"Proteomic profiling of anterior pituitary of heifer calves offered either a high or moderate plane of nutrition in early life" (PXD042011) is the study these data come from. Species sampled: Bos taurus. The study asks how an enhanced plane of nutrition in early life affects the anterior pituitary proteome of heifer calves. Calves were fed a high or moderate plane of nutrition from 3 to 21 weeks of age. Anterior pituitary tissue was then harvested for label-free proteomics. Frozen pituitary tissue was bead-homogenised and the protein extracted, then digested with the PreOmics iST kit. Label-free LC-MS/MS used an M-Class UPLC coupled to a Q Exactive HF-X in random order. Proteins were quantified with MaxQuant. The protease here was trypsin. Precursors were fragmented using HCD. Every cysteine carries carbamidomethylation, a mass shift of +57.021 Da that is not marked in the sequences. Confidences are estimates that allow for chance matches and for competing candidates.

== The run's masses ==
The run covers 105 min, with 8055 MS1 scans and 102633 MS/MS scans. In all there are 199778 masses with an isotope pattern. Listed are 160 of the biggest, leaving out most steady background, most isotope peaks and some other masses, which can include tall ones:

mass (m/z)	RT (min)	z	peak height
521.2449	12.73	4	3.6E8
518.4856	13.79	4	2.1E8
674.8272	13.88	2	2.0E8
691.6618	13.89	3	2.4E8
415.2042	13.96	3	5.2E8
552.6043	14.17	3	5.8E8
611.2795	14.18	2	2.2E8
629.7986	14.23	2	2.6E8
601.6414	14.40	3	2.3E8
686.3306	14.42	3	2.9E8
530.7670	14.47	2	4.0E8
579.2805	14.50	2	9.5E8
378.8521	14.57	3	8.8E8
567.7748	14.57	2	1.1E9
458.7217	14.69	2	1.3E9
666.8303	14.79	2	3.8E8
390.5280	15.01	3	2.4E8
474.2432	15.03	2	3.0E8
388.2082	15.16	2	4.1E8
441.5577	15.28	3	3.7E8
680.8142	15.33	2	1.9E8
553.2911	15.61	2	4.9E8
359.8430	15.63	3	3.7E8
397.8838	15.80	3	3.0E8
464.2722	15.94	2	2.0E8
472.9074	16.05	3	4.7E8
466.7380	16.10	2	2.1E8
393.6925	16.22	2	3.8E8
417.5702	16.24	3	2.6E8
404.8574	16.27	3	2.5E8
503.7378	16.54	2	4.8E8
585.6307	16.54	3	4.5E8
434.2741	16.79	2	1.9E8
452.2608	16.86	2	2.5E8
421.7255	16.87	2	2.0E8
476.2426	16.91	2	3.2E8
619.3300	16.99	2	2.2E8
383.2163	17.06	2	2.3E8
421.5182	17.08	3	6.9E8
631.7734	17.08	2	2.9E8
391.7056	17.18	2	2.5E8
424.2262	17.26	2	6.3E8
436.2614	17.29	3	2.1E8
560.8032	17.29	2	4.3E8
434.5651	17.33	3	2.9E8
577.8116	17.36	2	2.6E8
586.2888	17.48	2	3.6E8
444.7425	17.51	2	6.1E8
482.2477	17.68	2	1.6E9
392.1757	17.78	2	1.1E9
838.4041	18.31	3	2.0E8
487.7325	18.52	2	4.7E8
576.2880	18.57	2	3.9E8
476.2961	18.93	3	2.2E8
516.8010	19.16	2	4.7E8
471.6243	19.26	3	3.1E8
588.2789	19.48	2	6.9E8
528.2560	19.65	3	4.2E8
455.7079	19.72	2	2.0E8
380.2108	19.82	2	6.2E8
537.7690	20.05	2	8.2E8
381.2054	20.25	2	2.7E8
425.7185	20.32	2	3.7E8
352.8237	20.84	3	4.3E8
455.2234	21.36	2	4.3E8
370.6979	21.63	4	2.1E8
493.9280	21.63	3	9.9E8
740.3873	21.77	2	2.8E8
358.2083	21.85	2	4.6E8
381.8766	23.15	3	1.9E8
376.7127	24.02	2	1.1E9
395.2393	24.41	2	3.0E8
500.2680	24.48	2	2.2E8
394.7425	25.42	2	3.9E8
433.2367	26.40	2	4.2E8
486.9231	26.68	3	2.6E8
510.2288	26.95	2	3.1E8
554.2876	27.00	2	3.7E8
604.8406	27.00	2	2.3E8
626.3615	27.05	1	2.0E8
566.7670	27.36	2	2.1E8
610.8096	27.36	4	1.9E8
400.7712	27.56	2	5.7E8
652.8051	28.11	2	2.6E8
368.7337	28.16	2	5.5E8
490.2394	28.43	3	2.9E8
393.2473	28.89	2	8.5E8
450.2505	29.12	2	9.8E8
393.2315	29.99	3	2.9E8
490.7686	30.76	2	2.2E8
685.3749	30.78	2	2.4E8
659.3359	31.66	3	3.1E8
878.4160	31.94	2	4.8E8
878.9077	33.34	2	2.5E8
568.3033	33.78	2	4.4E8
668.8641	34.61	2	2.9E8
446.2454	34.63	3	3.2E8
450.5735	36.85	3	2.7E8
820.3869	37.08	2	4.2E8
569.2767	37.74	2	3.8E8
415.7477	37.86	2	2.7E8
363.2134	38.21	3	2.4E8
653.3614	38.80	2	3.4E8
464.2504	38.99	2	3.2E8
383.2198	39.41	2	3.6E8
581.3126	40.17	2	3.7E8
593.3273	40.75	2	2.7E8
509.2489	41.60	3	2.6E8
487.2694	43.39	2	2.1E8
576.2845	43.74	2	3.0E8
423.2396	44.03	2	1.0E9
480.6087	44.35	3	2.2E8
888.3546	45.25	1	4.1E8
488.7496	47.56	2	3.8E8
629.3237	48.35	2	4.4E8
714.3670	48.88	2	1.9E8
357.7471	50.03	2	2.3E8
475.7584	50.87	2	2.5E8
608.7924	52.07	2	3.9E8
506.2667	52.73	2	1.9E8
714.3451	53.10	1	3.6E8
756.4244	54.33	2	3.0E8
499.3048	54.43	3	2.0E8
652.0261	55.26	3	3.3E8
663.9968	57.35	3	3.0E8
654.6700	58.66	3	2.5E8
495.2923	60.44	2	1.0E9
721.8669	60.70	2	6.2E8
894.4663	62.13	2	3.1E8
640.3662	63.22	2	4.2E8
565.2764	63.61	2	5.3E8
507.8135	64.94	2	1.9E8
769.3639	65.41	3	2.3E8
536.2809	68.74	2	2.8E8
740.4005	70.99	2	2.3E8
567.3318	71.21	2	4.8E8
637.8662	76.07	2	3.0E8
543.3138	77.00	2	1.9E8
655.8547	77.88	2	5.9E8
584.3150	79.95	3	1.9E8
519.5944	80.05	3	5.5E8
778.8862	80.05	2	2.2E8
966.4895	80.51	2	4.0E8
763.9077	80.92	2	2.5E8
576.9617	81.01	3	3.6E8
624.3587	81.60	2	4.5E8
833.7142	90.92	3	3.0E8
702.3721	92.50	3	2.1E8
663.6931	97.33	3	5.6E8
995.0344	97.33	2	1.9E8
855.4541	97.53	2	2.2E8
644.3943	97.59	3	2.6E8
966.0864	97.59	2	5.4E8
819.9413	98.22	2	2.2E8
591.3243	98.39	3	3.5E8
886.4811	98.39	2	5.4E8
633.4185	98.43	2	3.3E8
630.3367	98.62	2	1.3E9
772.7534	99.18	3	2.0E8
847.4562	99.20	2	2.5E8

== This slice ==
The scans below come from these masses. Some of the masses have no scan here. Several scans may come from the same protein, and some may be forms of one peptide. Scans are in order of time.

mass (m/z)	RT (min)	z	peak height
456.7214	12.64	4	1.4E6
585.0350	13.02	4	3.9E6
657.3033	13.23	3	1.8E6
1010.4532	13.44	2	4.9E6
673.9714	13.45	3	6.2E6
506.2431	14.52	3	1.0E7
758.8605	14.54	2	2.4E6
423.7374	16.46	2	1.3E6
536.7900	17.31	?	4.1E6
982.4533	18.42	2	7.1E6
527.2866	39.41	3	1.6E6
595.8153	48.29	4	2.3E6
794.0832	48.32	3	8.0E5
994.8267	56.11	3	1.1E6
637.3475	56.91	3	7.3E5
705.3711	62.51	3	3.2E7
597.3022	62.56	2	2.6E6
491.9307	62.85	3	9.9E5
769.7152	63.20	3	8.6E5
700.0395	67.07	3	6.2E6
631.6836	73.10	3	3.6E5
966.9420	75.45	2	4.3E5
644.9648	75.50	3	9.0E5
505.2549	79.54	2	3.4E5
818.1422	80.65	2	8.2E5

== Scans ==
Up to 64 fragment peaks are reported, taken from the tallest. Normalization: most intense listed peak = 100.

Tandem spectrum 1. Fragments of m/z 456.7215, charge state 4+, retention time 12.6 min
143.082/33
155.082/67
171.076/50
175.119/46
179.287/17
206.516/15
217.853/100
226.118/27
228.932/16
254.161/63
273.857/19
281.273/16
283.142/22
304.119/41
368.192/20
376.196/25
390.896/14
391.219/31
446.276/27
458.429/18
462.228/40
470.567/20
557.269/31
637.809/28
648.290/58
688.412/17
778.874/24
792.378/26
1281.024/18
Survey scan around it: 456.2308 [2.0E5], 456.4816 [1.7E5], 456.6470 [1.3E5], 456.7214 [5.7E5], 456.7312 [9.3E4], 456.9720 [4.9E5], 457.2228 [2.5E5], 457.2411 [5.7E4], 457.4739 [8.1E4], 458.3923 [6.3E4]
Suggested sequence: GPP[Oxidation]GPQGP[Oxidation]RGDKGETGER (very weak, 35%)
From: Collagen alpha-1(III) chain (COL3A1, P04258), if the peptide is right
Matched peaks: {"b2": 155.082, "y1": 175.119, "int GPQ": 283.142, "y4": 462.228, "y16+++": 557.269, "y12++": 637.809, "y6": 648.290, "y15++": 778.874}

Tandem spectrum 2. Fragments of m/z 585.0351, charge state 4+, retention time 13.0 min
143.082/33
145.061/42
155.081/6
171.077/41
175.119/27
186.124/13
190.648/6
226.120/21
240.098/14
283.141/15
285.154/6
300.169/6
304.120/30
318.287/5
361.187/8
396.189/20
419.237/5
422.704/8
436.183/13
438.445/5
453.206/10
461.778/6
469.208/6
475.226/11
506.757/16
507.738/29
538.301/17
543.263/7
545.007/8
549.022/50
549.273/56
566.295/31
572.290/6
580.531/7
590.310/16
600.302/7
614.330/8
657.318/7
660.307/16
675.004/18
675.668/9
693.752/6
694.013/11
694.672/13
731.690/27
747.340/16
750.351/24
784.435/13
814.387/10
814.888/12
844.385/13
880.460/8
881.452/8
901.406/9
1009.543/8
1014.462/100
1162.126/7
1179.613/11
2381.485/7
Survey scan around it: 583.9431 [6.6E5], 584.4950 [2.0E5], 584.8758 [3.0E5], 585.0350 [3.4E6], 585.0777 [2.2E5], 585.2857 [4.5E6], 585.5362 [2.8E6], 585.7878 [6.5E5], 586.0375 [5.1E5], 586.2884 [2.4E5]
Suggested sequence: GSP[Oxidation]GPQGIKGENGKP[Oxidation]GPSGQNGER (moderate, 70%)
From: Collagen alpha-1(III) chain (COL3A1, P04258), if the peptide is right
Matched peaks: {"int P[Oxidation]G-CO": 143.082, "b2": 145.061, "int GP": 155.081, "int P[Oxidation]G": 171.077, "y1": 175.119, "int KG": 186.124, "int PQ": 226.120, "b3-H2O": 240.098, "int GPQ": 283.141, "int NGK": 300.169, "y3": 361.187, "int P[Oxidation]GPQ": 396.189, "y8++": 422.704, "y4": 475.226, "y10++": 507.738, "y16+++": 543.263, "y22++++": 549.022, "y22++++ iso1": 549.273, "int P[Oxidation]GPQGI": 566.295, "p-H2O++++": 580.531, "y12++": 600.302, "y13++": 657.318, "y6": 660.307, "y20+++": 675.004, "y21+++": 694.013, "y22+++": 731.690, "y7": 747.340, "y15++": 750.351, "y16++": 814.387, "y16++ iso1": 814.888, "y8": 844.385, "y9": 901.406, "y10": 1014.462}

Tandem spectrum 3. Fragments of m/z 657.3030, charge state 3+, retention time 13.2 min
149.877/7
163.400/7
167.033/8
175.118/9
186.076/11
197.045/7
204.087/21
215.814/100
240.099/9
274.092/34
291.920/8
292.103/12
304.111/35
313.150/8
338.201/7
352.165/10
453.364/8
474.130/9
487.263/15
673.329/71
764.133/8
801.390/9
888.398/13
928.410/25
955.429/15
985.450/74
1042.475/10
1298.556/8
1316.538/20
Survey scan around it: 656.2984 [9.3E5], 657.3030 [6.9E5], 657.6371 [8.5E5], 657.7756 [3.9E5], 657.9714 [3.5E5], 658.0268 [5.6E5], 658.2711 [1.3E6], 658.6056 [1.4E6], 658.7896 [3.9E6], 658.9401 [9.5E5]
Suggested sequence: SGDRGETGPAGPSGAP[Oxidation]GP[Oxidation]AGSR (very weak, 35%)
From: Collagen alpha-1(III) chain (COL3A1, P04258), if the peptide is right
Matched peaks: {"y1": 175.118, "int AGPS": 313.150, "y7": 673.329, "y9": 801.390, "b10": 928.410, "b11": 985.450, "y12": 1042.475}

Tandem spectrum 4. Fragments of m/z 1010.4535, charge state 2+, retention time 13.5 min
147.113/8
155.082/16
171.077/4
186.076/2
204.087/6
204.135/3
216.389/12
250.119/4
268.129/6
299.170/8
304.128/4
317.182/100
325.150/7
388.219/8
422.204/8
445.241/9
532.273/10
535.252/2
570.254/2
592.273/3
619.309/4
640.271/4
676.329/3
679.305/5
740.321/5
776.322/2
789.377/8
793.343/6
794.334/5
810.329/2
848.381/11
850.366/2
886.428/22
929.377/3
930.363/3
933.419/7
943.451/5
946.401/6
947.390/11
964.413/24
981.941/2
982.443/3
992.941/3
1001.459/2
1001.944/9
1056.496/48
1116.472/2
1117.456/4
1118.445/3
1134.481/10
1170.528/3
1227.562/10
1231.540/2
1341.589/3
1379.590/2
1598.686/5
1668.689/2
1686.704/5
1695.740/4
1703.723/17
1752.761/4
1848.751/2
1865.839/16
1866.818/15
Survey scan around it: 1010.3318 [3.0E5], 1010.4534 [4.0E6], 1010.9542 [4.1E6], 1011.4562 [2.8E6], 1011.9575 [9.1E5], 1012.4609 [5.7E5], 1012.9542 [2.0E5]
Suggested sequence: GPP[Oxidation]GPP[Oxidation]GSNGNP[Oxidation]GPP[Oxidation]GSSGAP[Oxidation]GK (strong, 90%)
From: Collagen alpha-1(III) chain (COL3A1, P04258)
Matched peaks: {"y1": 147.113, "b2": 155.082, "int P[Oxidation]G": 171.077, "y2": 204.135, "b3-H2O": 250.119, "b3": 268.129, "y3-H2O": 299.170, "y3": 317.182, "b4": 325.150, "y4": 388.219, "b5": 422.204, "y5": 445.241, "y6": 532.273, "b6": 535.252, "b7": 592.273, "y7": 619.309, "y8": 676.329, "b8": 679.305, "b9-NH3": 776.322, "y9": 789.377, "b9": 793.343, "y19++": 848.381, "b10": 850.366, "y10": 886.428, "y21++": 933.419, "y11": 943.451, "b11-H2O": 946.401, "b11-NH3": 947.390, "b11": 964.413, "y22++": 981.941, "y22++ iso1": 982.443, "p-H2O++": 1001.459, "p-NH3++": 1001.944, "y12": 1056.496, "b13-H2O": 1116.472, "b13-NH3": 1117.456, "b13": 1134.481, "y13": 1170.528, "y14": 1227.562, "b14": 1231.540, "y15": 1341.589, "b20-NH3": 1686.704, "y19": 1695.740, "b20": 1703.723, "y20": 1752.761, "y21": 1865.839}

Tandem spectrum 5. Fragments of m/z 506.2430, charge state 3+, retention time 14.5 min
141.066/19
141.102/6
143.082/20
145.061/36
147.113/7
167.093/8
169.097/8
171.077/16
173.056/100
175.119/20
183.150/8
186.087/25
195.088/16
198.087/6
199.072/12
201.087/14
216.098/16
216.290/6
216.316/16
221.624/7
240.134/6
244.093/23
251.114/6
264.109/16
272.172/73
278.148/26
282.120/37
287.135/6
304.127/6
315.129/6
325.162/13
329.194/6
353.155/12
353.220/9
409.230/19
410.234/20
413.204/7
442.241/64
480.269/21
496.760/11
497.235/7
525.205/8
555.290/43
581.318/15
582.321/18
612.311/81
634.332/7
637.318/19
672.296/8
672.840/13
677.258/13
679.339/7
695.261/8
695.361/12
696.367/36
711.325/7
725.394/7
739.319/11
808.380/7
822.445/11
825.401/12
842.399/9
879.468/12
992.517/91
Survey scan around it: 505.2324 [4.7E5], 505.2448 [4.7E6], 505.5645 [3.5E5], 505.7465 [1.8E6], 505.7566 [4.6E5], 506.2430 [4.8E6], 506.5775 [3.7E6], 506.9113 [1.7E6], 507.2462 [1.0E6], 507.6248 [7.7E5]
Suggested sequence: DGASGHP[Oxidation]GPIGP[Oxidation]P[Oxidation]GPR (strong, 90%)
From: Collagen alpha-1(III) chain (COL3A1, P04258)
Matched peaks: {"int P[Oxidation]G-CO": 143.082, "a2": 145.061, "int GH-CO": 167.093, "int P[Oxidation]G": 171.077, "b2": 173.056, "y1": 175.119, "int GH": 195.088, "a3": 216.098, "y4++": 221.624, "b3": 244.093, "int HP[Oxidation]": 251.114, "int SGH-H2O": 264.109, "y2": 272.172, "y5++": 278.148, "int SGH": 282.120, "y3": 329.194, "int ASGH": 353.155, "y4": 442.241, "y10++": 496.760, "b6": 525.205, "y5": 555.290, "y6": 612.311, "y13++": 637.318, "y14++": 672.840, "b8-H2O": 677.258, "y7": 725.394, "y8": 822.445, "y9": 879.468, "y10": 992.517}

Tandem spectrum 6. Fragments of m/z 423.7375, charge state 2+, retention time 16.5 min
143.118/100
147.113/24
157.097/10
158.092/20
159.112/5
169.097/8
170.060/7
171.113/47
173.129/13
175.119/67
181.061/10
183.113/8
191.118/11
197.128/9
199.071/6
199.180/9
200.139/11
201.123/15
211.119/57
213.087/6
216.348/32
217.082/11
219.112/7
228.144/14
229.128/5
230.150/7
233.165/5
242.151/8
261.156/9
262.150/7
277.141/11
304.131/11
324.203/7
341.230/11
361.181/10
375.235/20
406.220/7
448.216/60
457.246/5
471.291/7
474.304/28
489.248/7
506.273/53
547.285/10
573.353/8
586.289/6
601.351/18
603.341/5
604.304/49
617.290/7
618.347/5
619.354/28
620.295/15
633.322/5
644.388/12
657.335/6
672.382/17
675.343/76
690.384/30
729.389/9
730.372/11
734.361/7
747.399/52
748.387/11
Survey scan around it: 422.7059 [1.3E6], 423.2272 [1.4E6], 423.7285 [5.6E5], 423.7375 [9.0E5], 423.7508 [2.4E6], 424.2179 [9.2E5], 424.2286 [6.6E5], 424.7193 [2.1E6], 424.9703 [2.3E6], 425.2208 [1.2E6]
Suggested sequence: VGSEVISR (very strong, 99%)
From: TRIO and F-actin binding protein (TRIOBP, F6RV75)
Matched peaks: {"b2": 157.097, "y1-NH3": 158.092, "y1": 175.119, "y2": 262.150, "y3": 375.235, "y4": 474.304, "y5": 603.341, "y6": 690.384, "y7-H2O": 729.389, "y7-NH3": 730.372, "y7": 747.399}

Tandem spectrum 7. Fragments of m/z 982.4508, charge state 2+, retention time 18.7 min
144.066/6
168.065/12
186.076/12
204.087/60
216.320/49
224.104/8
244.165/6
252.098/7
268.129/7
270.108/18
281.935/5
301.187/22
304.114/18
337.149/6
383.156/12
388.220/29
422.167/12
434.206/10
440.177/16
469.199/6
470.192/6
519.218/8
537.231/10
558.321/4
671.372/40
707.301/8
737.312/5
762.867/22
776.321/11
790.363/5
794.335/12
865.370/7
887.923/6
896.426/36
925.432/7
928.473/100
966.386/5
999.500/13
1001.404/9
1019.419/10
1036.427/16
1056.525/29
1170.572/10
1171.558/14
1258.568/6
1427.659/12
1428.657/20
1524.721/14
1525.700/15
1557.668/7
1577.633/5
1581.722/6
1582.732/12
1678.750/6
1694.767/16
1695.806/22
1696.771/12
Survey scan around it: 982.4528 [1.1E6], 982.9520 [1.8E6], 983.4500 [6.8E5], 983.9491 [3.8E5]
Suggested sequence: DGPP[Oxidation]GPP[Oxidation]GSNGAP[Oxidation]GSP[Oxidation]GISGPK (moderate, 75%)
From: Collagen alpha-1(III) chain (COL3A1, P04258), if the peptide is right
Matched peaks: {"y2": 244.165, "b3-H2O": 252.098, "int GPP[Oxidation]": 268.129, "b3": 270.108, "y3": 301.187, "b4": 383.156, "y4": 388.220, "b5-H2O": 422.167, "b5": 440.177, "b6-H2O": 519.218, "b6": 537.231, "y6": 558.321, "y7": 671.372, "b8": 707.301, "y17++": 762.867, "b9-H2O": 776.321, "b9": 794.335, "y20-NH3++": 887.923, "y20++": 896.426, "y10": 928.473, "y11": 999.500, "b12-NH3": 1019.419, "b12": 1036.427, "y12": 1056.525, "y13": 1170.572, "y16": 1427.659, "y16 iso1": 1428.657, "y17": 1524.721, "y18": 1581.722, "y18 iso1": 1582.732, "y19": 1694.767}

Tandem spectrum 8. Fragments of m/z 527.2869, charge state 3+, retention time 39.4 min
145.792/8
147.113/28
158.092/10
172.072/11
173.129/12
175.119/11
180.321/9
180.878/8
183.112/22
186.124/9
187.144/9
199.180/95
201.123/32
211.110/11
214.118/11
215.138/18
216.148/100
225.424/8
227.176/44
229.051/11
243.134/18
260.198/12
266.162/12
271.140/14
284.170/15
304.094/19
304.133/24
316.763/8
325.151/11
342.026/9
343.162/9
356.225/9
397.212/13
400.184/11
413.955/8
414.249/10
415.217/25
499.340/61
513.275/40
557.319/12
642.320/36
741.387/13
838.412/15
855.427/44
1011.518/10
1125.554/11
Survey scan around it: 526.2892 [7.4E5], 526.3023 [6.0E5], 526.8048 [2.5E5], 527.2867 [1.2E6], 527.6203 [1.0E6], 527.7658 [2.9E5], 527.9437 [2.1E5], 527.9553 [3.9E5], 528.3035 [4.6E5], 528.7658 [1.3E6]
Suggested sequence: ILEVNGVNVEGATHK (very strong, 99%)
From: Sorting nexin-27 (SNX27, A5PKA5)
Matched peaks: {"y1": 147.113, "a2": 199.180, "b2": 227.176, "y2-H2O": 266.162, "int VNG": 271.140, "y2": 284.170, "int EVN-H2O": 325.151, "int EVN": 343.162, "int EVNG": 400.184, "y5": 513.275, "y6": 642.320, "y7": 741.387, "y8-NH3": 838.412, "y8": 855.427, "y10": 1011.518, "y11": 1125.554}

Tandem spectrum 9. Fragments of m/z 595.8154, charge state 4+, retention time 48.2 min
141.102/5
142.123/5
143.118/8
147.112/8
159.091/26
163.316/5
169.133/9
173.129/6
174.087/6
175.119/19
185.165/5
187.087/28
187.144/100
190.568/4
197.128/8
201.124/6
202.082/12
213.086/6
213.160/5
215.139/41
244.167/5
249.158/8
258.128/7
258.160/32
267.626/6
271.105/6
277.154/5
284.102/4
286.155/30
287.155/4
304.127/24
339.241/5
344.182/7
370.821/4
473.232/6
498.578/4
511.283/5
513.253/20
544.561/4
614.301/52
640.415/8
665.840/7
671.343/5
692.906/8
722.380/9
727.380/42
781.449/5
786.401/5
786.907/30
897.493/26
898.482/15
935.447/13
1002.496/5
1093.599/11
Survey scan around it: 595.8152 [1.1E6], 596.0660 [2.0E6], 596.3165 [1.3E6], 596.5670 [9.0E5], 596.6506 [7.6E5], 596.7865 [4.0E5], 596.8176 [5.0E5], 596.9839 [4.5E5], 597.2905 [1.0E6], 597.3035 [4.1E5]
Suggested sequence: VWNSSLQTNKEPVGILTSNHR (strong, 90%)
From: Carnitine O-acetyltransferase (CRAT, Q08DN5)
Matched peaks: {"Imm-W": 159.091, "y1": 175.119, "a2": 258.160, "b2": 286.155, "int TNKE": 473.232, "y4": 513.253, "y5": 614.301, "y6": 727.380, "y8": 897.493, "y10": 1093.599}

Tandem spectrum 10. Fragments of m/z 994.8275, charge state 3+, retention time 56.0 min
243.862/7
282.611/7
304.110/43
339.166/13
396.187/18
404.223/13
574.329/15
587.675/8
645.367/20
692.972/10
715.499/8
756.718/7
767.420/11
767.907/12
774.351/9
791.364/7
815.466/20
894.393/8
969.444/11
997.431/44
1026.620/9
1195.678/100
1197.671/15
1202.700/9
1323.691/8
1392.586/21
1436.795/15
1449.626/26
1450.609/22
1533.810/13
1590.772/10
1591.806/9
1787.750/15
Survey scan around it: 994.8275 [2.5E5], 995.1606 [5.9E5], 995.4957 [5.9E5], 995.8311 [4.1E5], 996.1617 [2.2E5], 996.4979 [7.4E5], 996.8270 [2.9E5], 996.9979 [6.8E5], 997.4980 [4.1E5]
Suggested sequence: GDSGPP[Oxidation]GERGAP[Oxidation]GPQGPP[Oxidation]GAP[Oxidation]GPLGIAGLTGAR (very weak, 30%)
From: Collagen alpha-1(III) chain (COL3A1, P04258), if the peptide is right
Matched peaks: {"int AP[Oxidation]GP": 339.166, "int P[Oxidation]GPQ": 396.187, "y4": 404.223, "y6": 574.329, "y7": 645.367, "y17++": 767.420, "y9": 815.466, "b20++": 894.393, "b11": 997.431, "y13": 1195.678, "y16": 1436.795, "b16": 1449.626, "y17": 1533.810}

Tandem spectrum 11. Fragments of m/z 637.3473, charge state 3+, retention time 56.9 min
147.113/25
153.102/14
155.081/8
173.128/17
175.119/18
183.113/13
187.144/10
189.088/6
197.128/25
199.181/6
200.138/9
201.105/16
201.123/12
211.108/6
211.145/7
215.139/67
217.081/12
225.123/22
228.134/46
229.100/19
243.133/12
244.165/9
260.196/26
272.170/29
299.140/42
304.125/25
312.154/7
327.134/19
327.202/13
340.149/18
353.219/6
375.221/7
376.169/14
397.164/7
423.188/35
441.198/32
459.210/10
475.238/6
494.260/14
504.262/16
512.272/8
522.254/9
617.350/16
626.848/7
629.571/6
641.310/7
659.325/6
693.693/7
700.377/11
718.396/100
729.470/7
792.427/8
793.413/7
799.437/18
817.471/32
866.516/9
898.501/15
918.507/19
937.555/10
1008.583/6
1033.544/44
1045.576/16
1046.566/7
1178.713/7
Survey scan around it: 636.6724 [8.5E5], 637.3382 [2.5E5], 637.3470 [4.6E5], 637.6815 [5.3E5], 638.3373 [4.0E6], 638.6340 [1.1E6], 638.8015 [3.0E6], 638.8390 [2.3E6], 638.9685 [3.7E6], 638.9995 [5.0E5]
Suggested sequence: INVASCSLGAAHASIVLAR (strong, 90%)
From: Isobutyryl-CoA dehydrogenase, mitochondrial (ACAD8, Q0NXR6)
Matched peaks: {"y1": 175.119, "a2": 200.138, "b2-NH3": 211.108, "b2": 228.134, "b3": 327.202, "y7": 729.470, "y16++": 792.427, "y8": 866.516, "y9": 937.555, "y10": 1008.583, "y12": 1178.713}
Probably co-isolated: ELDTVTLEDIK (2+), giving y1 147.113, b2 243.133, y2 260.196, y3 375.221, b4 459.210, y4 504.262, y5 617.350, b6 659.325, y6 718.396, y7 817.471, y8 918.507, y9 1033.544

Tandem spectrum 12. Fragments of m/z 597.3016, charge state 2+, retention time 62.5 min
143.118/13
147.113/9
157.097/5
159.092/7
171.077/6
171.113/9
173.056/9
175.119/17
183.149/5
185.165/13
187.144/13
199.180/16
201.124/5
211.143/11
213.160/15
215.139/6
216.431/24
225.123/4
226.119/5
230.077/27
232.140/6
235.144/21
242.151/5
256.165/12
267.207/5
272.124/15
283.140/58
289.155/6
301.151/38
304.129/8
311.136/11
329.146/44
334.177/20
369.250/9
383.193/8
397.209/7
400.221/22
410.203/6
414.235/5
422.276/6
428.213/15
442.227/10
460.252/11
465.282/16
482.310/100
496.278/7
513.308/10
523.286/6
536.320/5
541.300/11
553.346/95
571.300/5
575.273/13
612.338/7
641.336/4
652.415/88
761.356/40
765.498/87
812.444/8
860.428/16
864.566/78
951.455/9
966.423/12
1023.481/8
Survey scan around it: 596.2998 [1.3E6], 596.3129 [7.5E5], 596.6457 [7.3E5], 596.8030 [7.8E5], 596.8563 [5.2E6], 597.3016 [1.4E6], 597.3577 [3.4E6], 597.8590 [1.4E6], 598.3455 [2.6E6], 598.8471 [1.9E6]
Suggested sequence: GIYVWDVEGR (strong, 90%)
From: Ornithine aminotransferase, mitochondrial (OAT, Q3ZCF5)
Matched peaks: {"a2": 143.118, "Imm-W": 159.092, "b2": 171.113, "y1": 175.119, "y2": 232.140, "b3": 334.177, "y4": 460.252, "y5": 575.273, "y6": 761.356, "y7": 860.428, "y8": 1023.481}
Probably co-isolated: GDGVVLVAPPLR (2+), giving b2 173.056, b3 230.077, b4 329.146, b5 428.213, y4 482.310, b6 541.300, y5 553.346, y6 652.415, y7 765.498, y8 864.566

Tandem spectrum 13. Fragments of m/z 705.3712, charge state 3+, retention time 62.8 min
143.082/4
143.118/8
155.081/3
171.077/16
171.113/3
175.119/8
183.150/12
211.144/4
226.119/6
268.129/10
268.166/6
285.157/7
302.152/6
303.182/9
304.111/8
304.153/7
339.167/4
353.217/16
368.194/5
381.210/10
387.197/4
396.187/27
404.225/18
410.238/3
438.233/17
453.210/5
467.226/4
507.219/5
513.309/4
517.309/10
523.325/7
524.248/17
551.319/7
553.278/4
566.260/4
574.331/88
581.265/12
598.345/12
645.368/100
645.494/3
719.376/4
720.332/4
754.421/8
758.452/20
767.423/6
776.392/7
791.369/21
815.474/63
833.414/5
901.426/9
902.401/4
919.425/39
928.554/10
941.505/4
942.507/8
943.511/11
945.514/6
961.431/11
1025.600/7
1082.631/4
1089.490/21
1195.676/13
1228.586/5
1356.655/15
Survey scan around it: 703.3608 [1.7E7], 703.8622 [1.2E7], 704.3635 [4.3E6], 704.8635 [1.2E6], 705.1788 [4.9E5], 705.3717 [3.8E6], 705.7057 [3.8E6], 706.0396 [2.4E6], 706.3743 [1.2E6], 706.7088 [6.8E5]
Suggested sequence: GAP[Oxidation]GPQGPP[Oxidation]GAP[Oxidation]GPLGIAGLTGAR (weak, 55%) or GAPGP[Oxidation]QGPP[Oxidation]GAP[Oxidation]GPLGIAGLTGAR (very weak, 15%)
From: Collagen alpha-1(III) chain (COL3A1, P04258), if the peptide is right
Matched peaks under the best match: {"int P[Oxidation]G-CO": 143.082, "int LG-CO": 143.118, "int GP": 155.081, "int P[Oxidation]G": 171.077, "int LG": 171.113, "y1": 175.119, "int PL-CO": 183.150, "int PL": 211.144, "int PQ": 226.119, "int P[Oxidation]GP": 268.129, "int GPL": 268.166, "int AP[Oxidation]GP": 339.167, "a5": 368.194, "int P[Oxidation]GPL": 381.210, "y4-NH3": 387.197, "b5": 396.187, "y4": 404.225, "int P[Oxidation]GPLG": 438.233, "int P[Oxidation]GPQG": 453.210, "b6-NH3": 507.219, "y11++": 513.309, "y5": 517.309, "b6": 524.248, "int P[Oxidation]GPLGI": 551.319, "y6": 574.331, "b7": 581.265, "y13++": 598.345, "y7": 645.368, "y8": 758.452, "y17++": 767.423, "b9": 791.369, "y9": 815.474, "b11-NH3": 902.401, "b11": 919.425, "y10": 928.554, "y11": 1025.600, "y12": 1082.631, "b13": 1089.490, "y13": 1195.676, "b16": 1356.655}

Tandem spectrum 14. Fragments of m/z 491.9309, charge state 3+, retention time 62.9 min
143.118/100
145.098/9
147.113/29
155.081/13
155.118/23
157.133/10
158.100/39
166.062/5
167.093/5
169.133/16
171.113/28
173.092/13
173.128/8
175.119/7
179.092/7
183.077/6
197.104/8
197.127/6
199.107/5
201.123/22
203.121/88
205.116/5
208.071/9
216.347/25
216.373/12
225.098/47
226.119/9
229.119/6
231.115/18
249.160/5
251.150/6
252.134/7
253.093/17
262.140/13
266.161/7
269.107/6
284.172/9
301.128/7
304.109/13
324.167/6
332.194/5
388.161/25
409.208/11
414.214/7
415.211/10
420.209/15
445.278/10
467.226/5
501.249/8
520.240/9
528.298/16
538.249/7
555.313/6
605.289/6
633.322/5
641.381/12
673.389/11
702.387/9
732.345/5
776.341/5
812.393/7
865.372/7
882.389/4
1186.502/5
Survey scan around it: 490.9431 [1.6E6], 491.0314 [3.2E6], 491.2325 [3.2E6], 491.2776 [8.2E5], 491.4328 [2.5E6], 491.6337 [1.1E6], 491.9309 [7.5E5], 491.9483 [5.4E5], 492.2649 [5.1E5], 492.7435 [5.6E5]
Suggested sequence: EAPTAYSLLIMHK (strong, 90%)
From: Amidophosphoribosyltransferase (PPAT, A0AAA9T338)
Matched peaks: {"y1": 147.113, "a2": 173.092, "b2-H2O": 183.077, "y2-H2O": 266.161, "y2": 284.172, "y3": 415.211, "y4": 528.298, "y5": 641.381}

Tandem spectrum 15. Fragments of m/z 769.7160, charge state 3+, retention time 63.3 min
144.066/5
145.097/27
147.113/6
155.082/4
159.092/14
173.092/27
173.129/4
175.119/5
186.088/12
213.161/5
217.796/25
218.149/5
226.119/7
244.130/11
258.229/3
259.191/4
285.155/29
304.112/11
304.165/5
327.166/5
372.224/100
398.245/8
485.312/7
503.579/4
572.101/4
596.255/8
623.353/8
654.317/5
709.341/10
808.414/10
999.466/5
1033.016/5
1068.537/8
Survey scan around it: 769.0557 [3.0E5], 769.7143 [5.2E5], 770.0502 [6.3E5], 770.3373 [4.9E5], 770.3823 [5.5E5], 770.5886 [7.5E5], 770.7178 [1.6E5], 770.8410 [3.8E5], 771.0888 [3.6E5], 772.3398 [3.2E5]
Suggested sequence: TAATALQEEREDAIVLCSMAK (strong, 90%)
From: Isobutyryl-CoA dehydrogenase, mitochondrial (ACAD8, Q0NXR6)
Matched peaks: {"a2": 145.097, "y1": 147.113, "b2-H2O": 155.082, "b2": 173.092, "y2": 218.149, "b3-H2O": 226.119, "b3": 244.130, "b4-H2O": 327.166, "y5": 596.255, "y6": 709.341, "y7": 808.414}

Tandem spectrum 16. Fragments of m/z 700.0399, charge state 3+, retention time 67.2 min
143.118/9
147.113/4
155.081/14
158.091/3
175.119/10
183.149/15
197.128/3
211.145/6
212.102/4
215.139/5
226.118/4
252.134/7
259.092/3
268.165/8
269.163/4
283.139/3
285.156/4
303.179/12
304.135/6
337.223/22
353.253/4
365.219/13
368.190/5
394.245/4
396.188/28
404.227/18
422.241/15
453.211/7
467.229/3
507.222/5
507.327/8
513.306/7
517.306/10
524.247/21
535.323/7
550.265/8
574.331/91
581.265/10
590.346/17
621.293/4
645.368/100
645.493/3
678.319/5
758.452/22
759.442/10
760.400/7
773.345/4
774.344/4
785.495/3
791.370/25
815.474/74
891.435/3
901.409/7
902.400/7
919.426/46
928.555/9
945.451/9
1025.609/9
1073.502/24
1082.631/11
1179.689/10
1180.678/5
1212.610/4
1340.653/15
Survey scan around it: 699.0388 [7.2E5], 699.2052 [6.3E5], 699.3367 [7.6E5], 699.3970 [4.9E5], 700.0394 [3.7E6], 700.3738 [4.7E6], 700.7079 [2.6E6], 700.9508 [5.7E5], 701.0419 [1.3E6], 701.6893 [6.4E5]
Suggested sequence: GAPGP[Oxidation]QGPP[Oxidation]GAPGPLGIAGLTGAR (weak, 60%) or GAP[Oxidation]GPQGPP[Oxidation]GAPGPLGIAGLTGAR (very weak, 25%)
From: Collagen alpha-1(III) chain (COL3A1, P04258)
Matched peaks under the best match: {"int PG": 155.081, "y1-NH3": 158.091, "y1": 175.119, "int PL-CO": 183.149, "int LT-H2O": 197.128, "int PL": 211.145, "int LT": 215.139, "b3": 226.118, "int PGP": 252.134, "int GPL": 268.165, "b4": 283.139, "y3": 303.179, "int PGPL": 365.219, "a5": 368.190, "b5": 396.188, "y4": 404.227, "int PGPLG": 422.241, "int PGP[Oxidation]QG": 453.211, "b6-NH3": 507.222, "y11++": 513.306, "y5": 517.306, "b6": 524.247, "int PGPLGI": 535.323, "int PGP[Oxidation]QGP": 550.265, "y6": 574.331, "b7": 581.265, "y13++": 590.346, "y7": 645.368, "b8": 678.319, "y8": 758.452, "b9-NH3": 774.344, "b9": 791.370, "y9": 815.474, "a11": 891.435, "b11-H2O": 901.409, "b11-NH3": 902.400, "b11": 919.426, "y10": 928.555, "y11": 1025.609, "b13": 1073.502, "y12": 1082.631, "y13": 1179.689, "b16": 1340.653}

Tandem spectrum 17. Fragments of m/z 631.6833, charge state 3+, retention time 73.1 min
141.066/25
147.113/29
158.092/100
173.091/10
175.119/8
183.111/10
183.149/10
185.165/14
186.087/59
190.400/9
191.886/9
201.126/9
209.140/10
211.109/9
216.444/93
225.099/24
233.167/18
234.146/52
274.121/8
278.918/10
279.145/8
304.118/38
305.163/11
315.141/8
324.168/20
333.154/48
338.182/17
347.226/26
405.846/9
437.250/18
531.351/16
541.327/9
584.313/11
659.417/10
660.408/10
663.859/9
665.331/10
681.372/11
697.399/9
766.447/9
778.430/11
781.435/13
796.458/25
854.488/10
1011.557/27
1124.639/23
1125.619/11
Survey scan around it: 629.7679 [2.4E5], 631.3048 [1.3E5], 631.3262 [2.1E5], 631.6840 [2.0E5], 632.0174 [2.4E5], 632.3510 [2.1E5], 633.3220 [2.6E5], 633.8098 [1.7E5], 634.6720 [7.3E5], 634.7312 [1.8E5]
Suggested sequence: NAFLSHVISQHQALLSK (very strong, 99%)
From: ATP synthase F(1) complex subunit alpha, mitochondrial (ATP5F1A, P19483)
Matched peaks: {"y1": 147.113, "a2": 158.092, "b2": 186.087, "int SH": 225.099, "y2": 234.146, "a3": 305.163, "b3-H2O": 315.141, "int SHV": 324.168, "b3": 333.154, "int LSH": 338.182, "y3": 347.226, "int LSHV": 437.250, "y5": 531.351, "y6": 659.417, "y7": 796.458, "y15++": 854.488, "y9": 1011.557, "y10": 1124.639}

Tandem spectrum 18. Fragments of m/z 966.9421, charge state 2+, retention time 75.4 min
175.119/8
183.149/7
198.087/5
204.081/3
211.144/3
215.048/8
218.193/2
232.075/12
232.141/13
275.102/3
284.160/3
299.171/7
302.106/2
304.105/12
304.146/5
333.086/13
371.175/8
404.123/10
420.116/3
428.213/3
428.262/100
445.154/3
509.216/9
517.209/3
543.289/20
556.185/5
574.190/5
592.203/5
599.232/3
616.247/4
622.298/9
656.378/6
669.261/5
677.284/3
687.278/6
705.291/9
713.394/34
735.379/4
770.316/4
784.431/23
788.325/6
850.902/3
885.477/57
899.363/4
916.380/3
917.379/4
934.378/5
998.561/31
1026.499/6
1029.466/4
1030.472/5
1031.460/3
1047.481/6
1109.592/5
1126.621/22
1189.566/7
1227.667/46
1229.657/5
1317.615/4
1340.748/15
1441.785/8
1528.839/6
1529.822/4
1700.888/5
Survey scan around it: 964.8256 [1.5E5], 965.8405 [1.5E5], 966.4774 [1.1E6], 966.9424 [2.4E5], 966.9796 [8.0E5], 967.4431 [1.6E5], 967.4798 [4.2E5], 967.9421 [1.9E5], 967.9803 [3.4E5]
Suggested sequence: PLCMNQYYQILSSCR (strong, 90%)
From: Carnitine O-acetyltransferase (CRAT, Q08DN5)
Matched peaks: {"y1": 175.119, "a2": 183.149, "b2": 211.144, "b3": 371.175, "y4": 509.216, "b5-NH3": 599.232, "b5": 616.247, "y5": 622.298, "y6": 735.379, "y8": 1026.499, "y9": 1189.566, "y10": 1317.615}

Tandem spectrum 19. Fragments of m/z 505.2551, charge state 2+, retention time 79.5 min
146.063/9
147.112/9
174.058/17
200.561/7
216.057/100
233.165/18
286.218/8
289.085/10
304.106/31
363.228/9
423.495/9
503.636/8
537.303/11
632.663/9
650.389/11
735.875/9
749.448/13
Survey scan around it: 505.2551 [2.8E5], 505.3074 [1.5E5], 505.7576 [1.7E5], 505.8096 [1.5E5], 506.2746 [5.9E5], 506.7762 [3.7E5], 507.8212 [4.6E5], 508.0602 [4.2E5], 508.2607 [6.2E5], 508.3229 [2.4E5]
Suggested sequence: [Acetyl]-MDAILNYK (very strong, 99%)
From: DnaJ homolog subfamily C member 12 (DNAJC12, Q9N287)
Matched peaks: {"a1": 146.063, "y1": 147.112, "b1": 174.058, "b2": 289.085, "y4": 537.303, "y5": 650.389}

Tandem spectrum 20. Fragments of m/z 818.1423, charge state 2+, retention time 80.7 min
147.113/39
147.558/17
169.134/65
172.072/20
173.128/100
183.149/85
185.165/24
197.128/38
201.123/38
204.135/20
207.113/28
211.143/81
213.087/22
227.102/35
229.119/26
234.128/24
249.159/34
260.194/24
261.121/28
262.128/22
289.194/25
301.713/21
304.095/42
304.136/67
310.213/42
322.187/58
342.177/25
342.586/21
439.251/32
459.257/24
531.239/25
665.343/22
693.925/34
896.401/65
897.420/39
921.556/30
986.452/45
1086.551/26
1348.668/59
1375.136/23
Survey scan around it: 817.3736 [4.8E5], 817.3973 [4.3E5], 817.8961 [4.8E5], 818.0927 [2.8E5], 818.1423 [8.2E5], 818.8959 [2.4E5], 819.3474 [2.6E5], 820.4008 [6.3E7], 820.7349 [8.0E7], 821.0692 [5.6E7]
Suggested sequence: unknown

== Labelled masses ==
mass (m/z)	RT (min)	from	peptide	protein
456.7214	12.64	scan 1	GPP[Oxidation]GPQGP[Oxidation]RGDKGETGER (only a guess)	COL3A1, if the peptide is right
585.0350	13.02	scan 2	GSP[Oxidation]GPQGIKGENGKP[Oxidation]GPSGQNGER (uncertain)	COL3A1, if the peptide is right
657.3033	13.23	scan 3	SGDRGETGPAGPSGAP[Oxidation]GP[Oxidation]AGSR (only a guess)	COL3A1, if the peptide is right
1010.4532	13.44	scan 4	GPP[Oxidation]GPP[Oxidation]GSNGNP[Oxidation]GPP[Oxidation]GSSGAP[Oxidation]GK	COL3A1
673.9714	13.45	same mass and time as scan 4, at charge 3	GPP[Oxidation]GPP[Oxidation]GSNGNP[Oxidation]GPP[Oxidation]GSSGAP[Oxidation]GK	COL3A1
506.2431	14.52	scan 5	DGASGHP[Oxidation]GPIGP[Oxidation]P[Oxidation]GPR	COL3A1
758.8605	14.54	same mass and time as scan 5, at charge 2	DGASGHP[Oxidation]GPIGP[Oxidation]P[Oxidation]GPR	COL3A1
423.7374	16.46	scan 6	VGSEVISR	TRIOBP
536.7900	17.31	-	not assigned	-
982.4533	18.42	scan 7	DGPP[Oxidation]GPP[Oxidation]GSNGAP[Oxidation]GSP[Oxidation]GISGPK (uncertain)	COL3A1, if the peptide is right
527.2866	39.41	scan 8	ILEVNGVNVEGATHK	SNX27
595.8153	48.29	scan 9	VWNSSLQTNKEPVGILTSNHR	CRAT
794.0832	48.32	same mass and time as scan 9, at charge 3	VWNSSLQTNKEPVGILTSNHR	CRAT
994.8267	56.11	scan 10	GDSGPP[Oxidation]GERGAP[Oxidation]GPQGPP[Oxidation]GAP[Oxidation]GPLGIAGLTGAR (only a guess)	COL3A1, if the peptide is right
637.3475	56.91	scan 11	INVASCSLGAAHASIVLAR	ACAD8
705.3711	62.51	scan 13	GAP[Oxidation]GPQGPP[Oxidation]GAP[Oxidation]GPLGIAGLTGAR (uncertain)	COL3A1, if the peptide is right
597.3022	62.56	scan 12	GIYVWDVEGR	OAT
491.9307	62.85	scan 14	EAPTAYSLLIMHK	PPAT
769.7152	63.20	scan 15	TAATALQEEREDAIVLCSMAK	ACAD8
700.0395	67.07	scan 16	GAPGP[Oxidation]QGPP[Oxidation]GAPGPLGIAGLTGAR (site uncertain)	COL3A1
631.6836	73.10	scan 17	NAFLSHVISQHQALLSK	ATP5F1A
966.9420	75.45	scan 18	PLCMNQYYQILSSCR	CRAT
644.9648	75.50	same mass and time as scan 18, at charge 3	PLCMNQYYQILSSCR	CRAT
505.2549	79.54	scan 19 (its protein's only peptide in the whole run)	[Acetyl]-MDAILNYK	DNAJC12 (rests on one peptide)
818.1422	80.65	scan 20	not assigned	-

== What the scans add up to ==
- Scans 4, 5 and 16: 3 peptides of Collagen alpha-1(III) chain (COL3A1, P04258). These scans cover residues 723-745, 777-800 and 995-1010 of its 1049 residues. Scans 1, 2, 3, 7, 10 and 13 may belong here too.
- Scans 9 and 18: 2 peptides of Carnitine O-acetyltransferase (CRAT, Q08DN5). These scans cover residues 167-181 and 236-256 of its 626 residues.
- Scans 11 and 15: 2 peptides of Isobutyryl-CoA dehydrogenase, mitochondrial (ACAD8, Q0NXR6). These scans cover residues 279-297 and 336-356 of its 416 residues.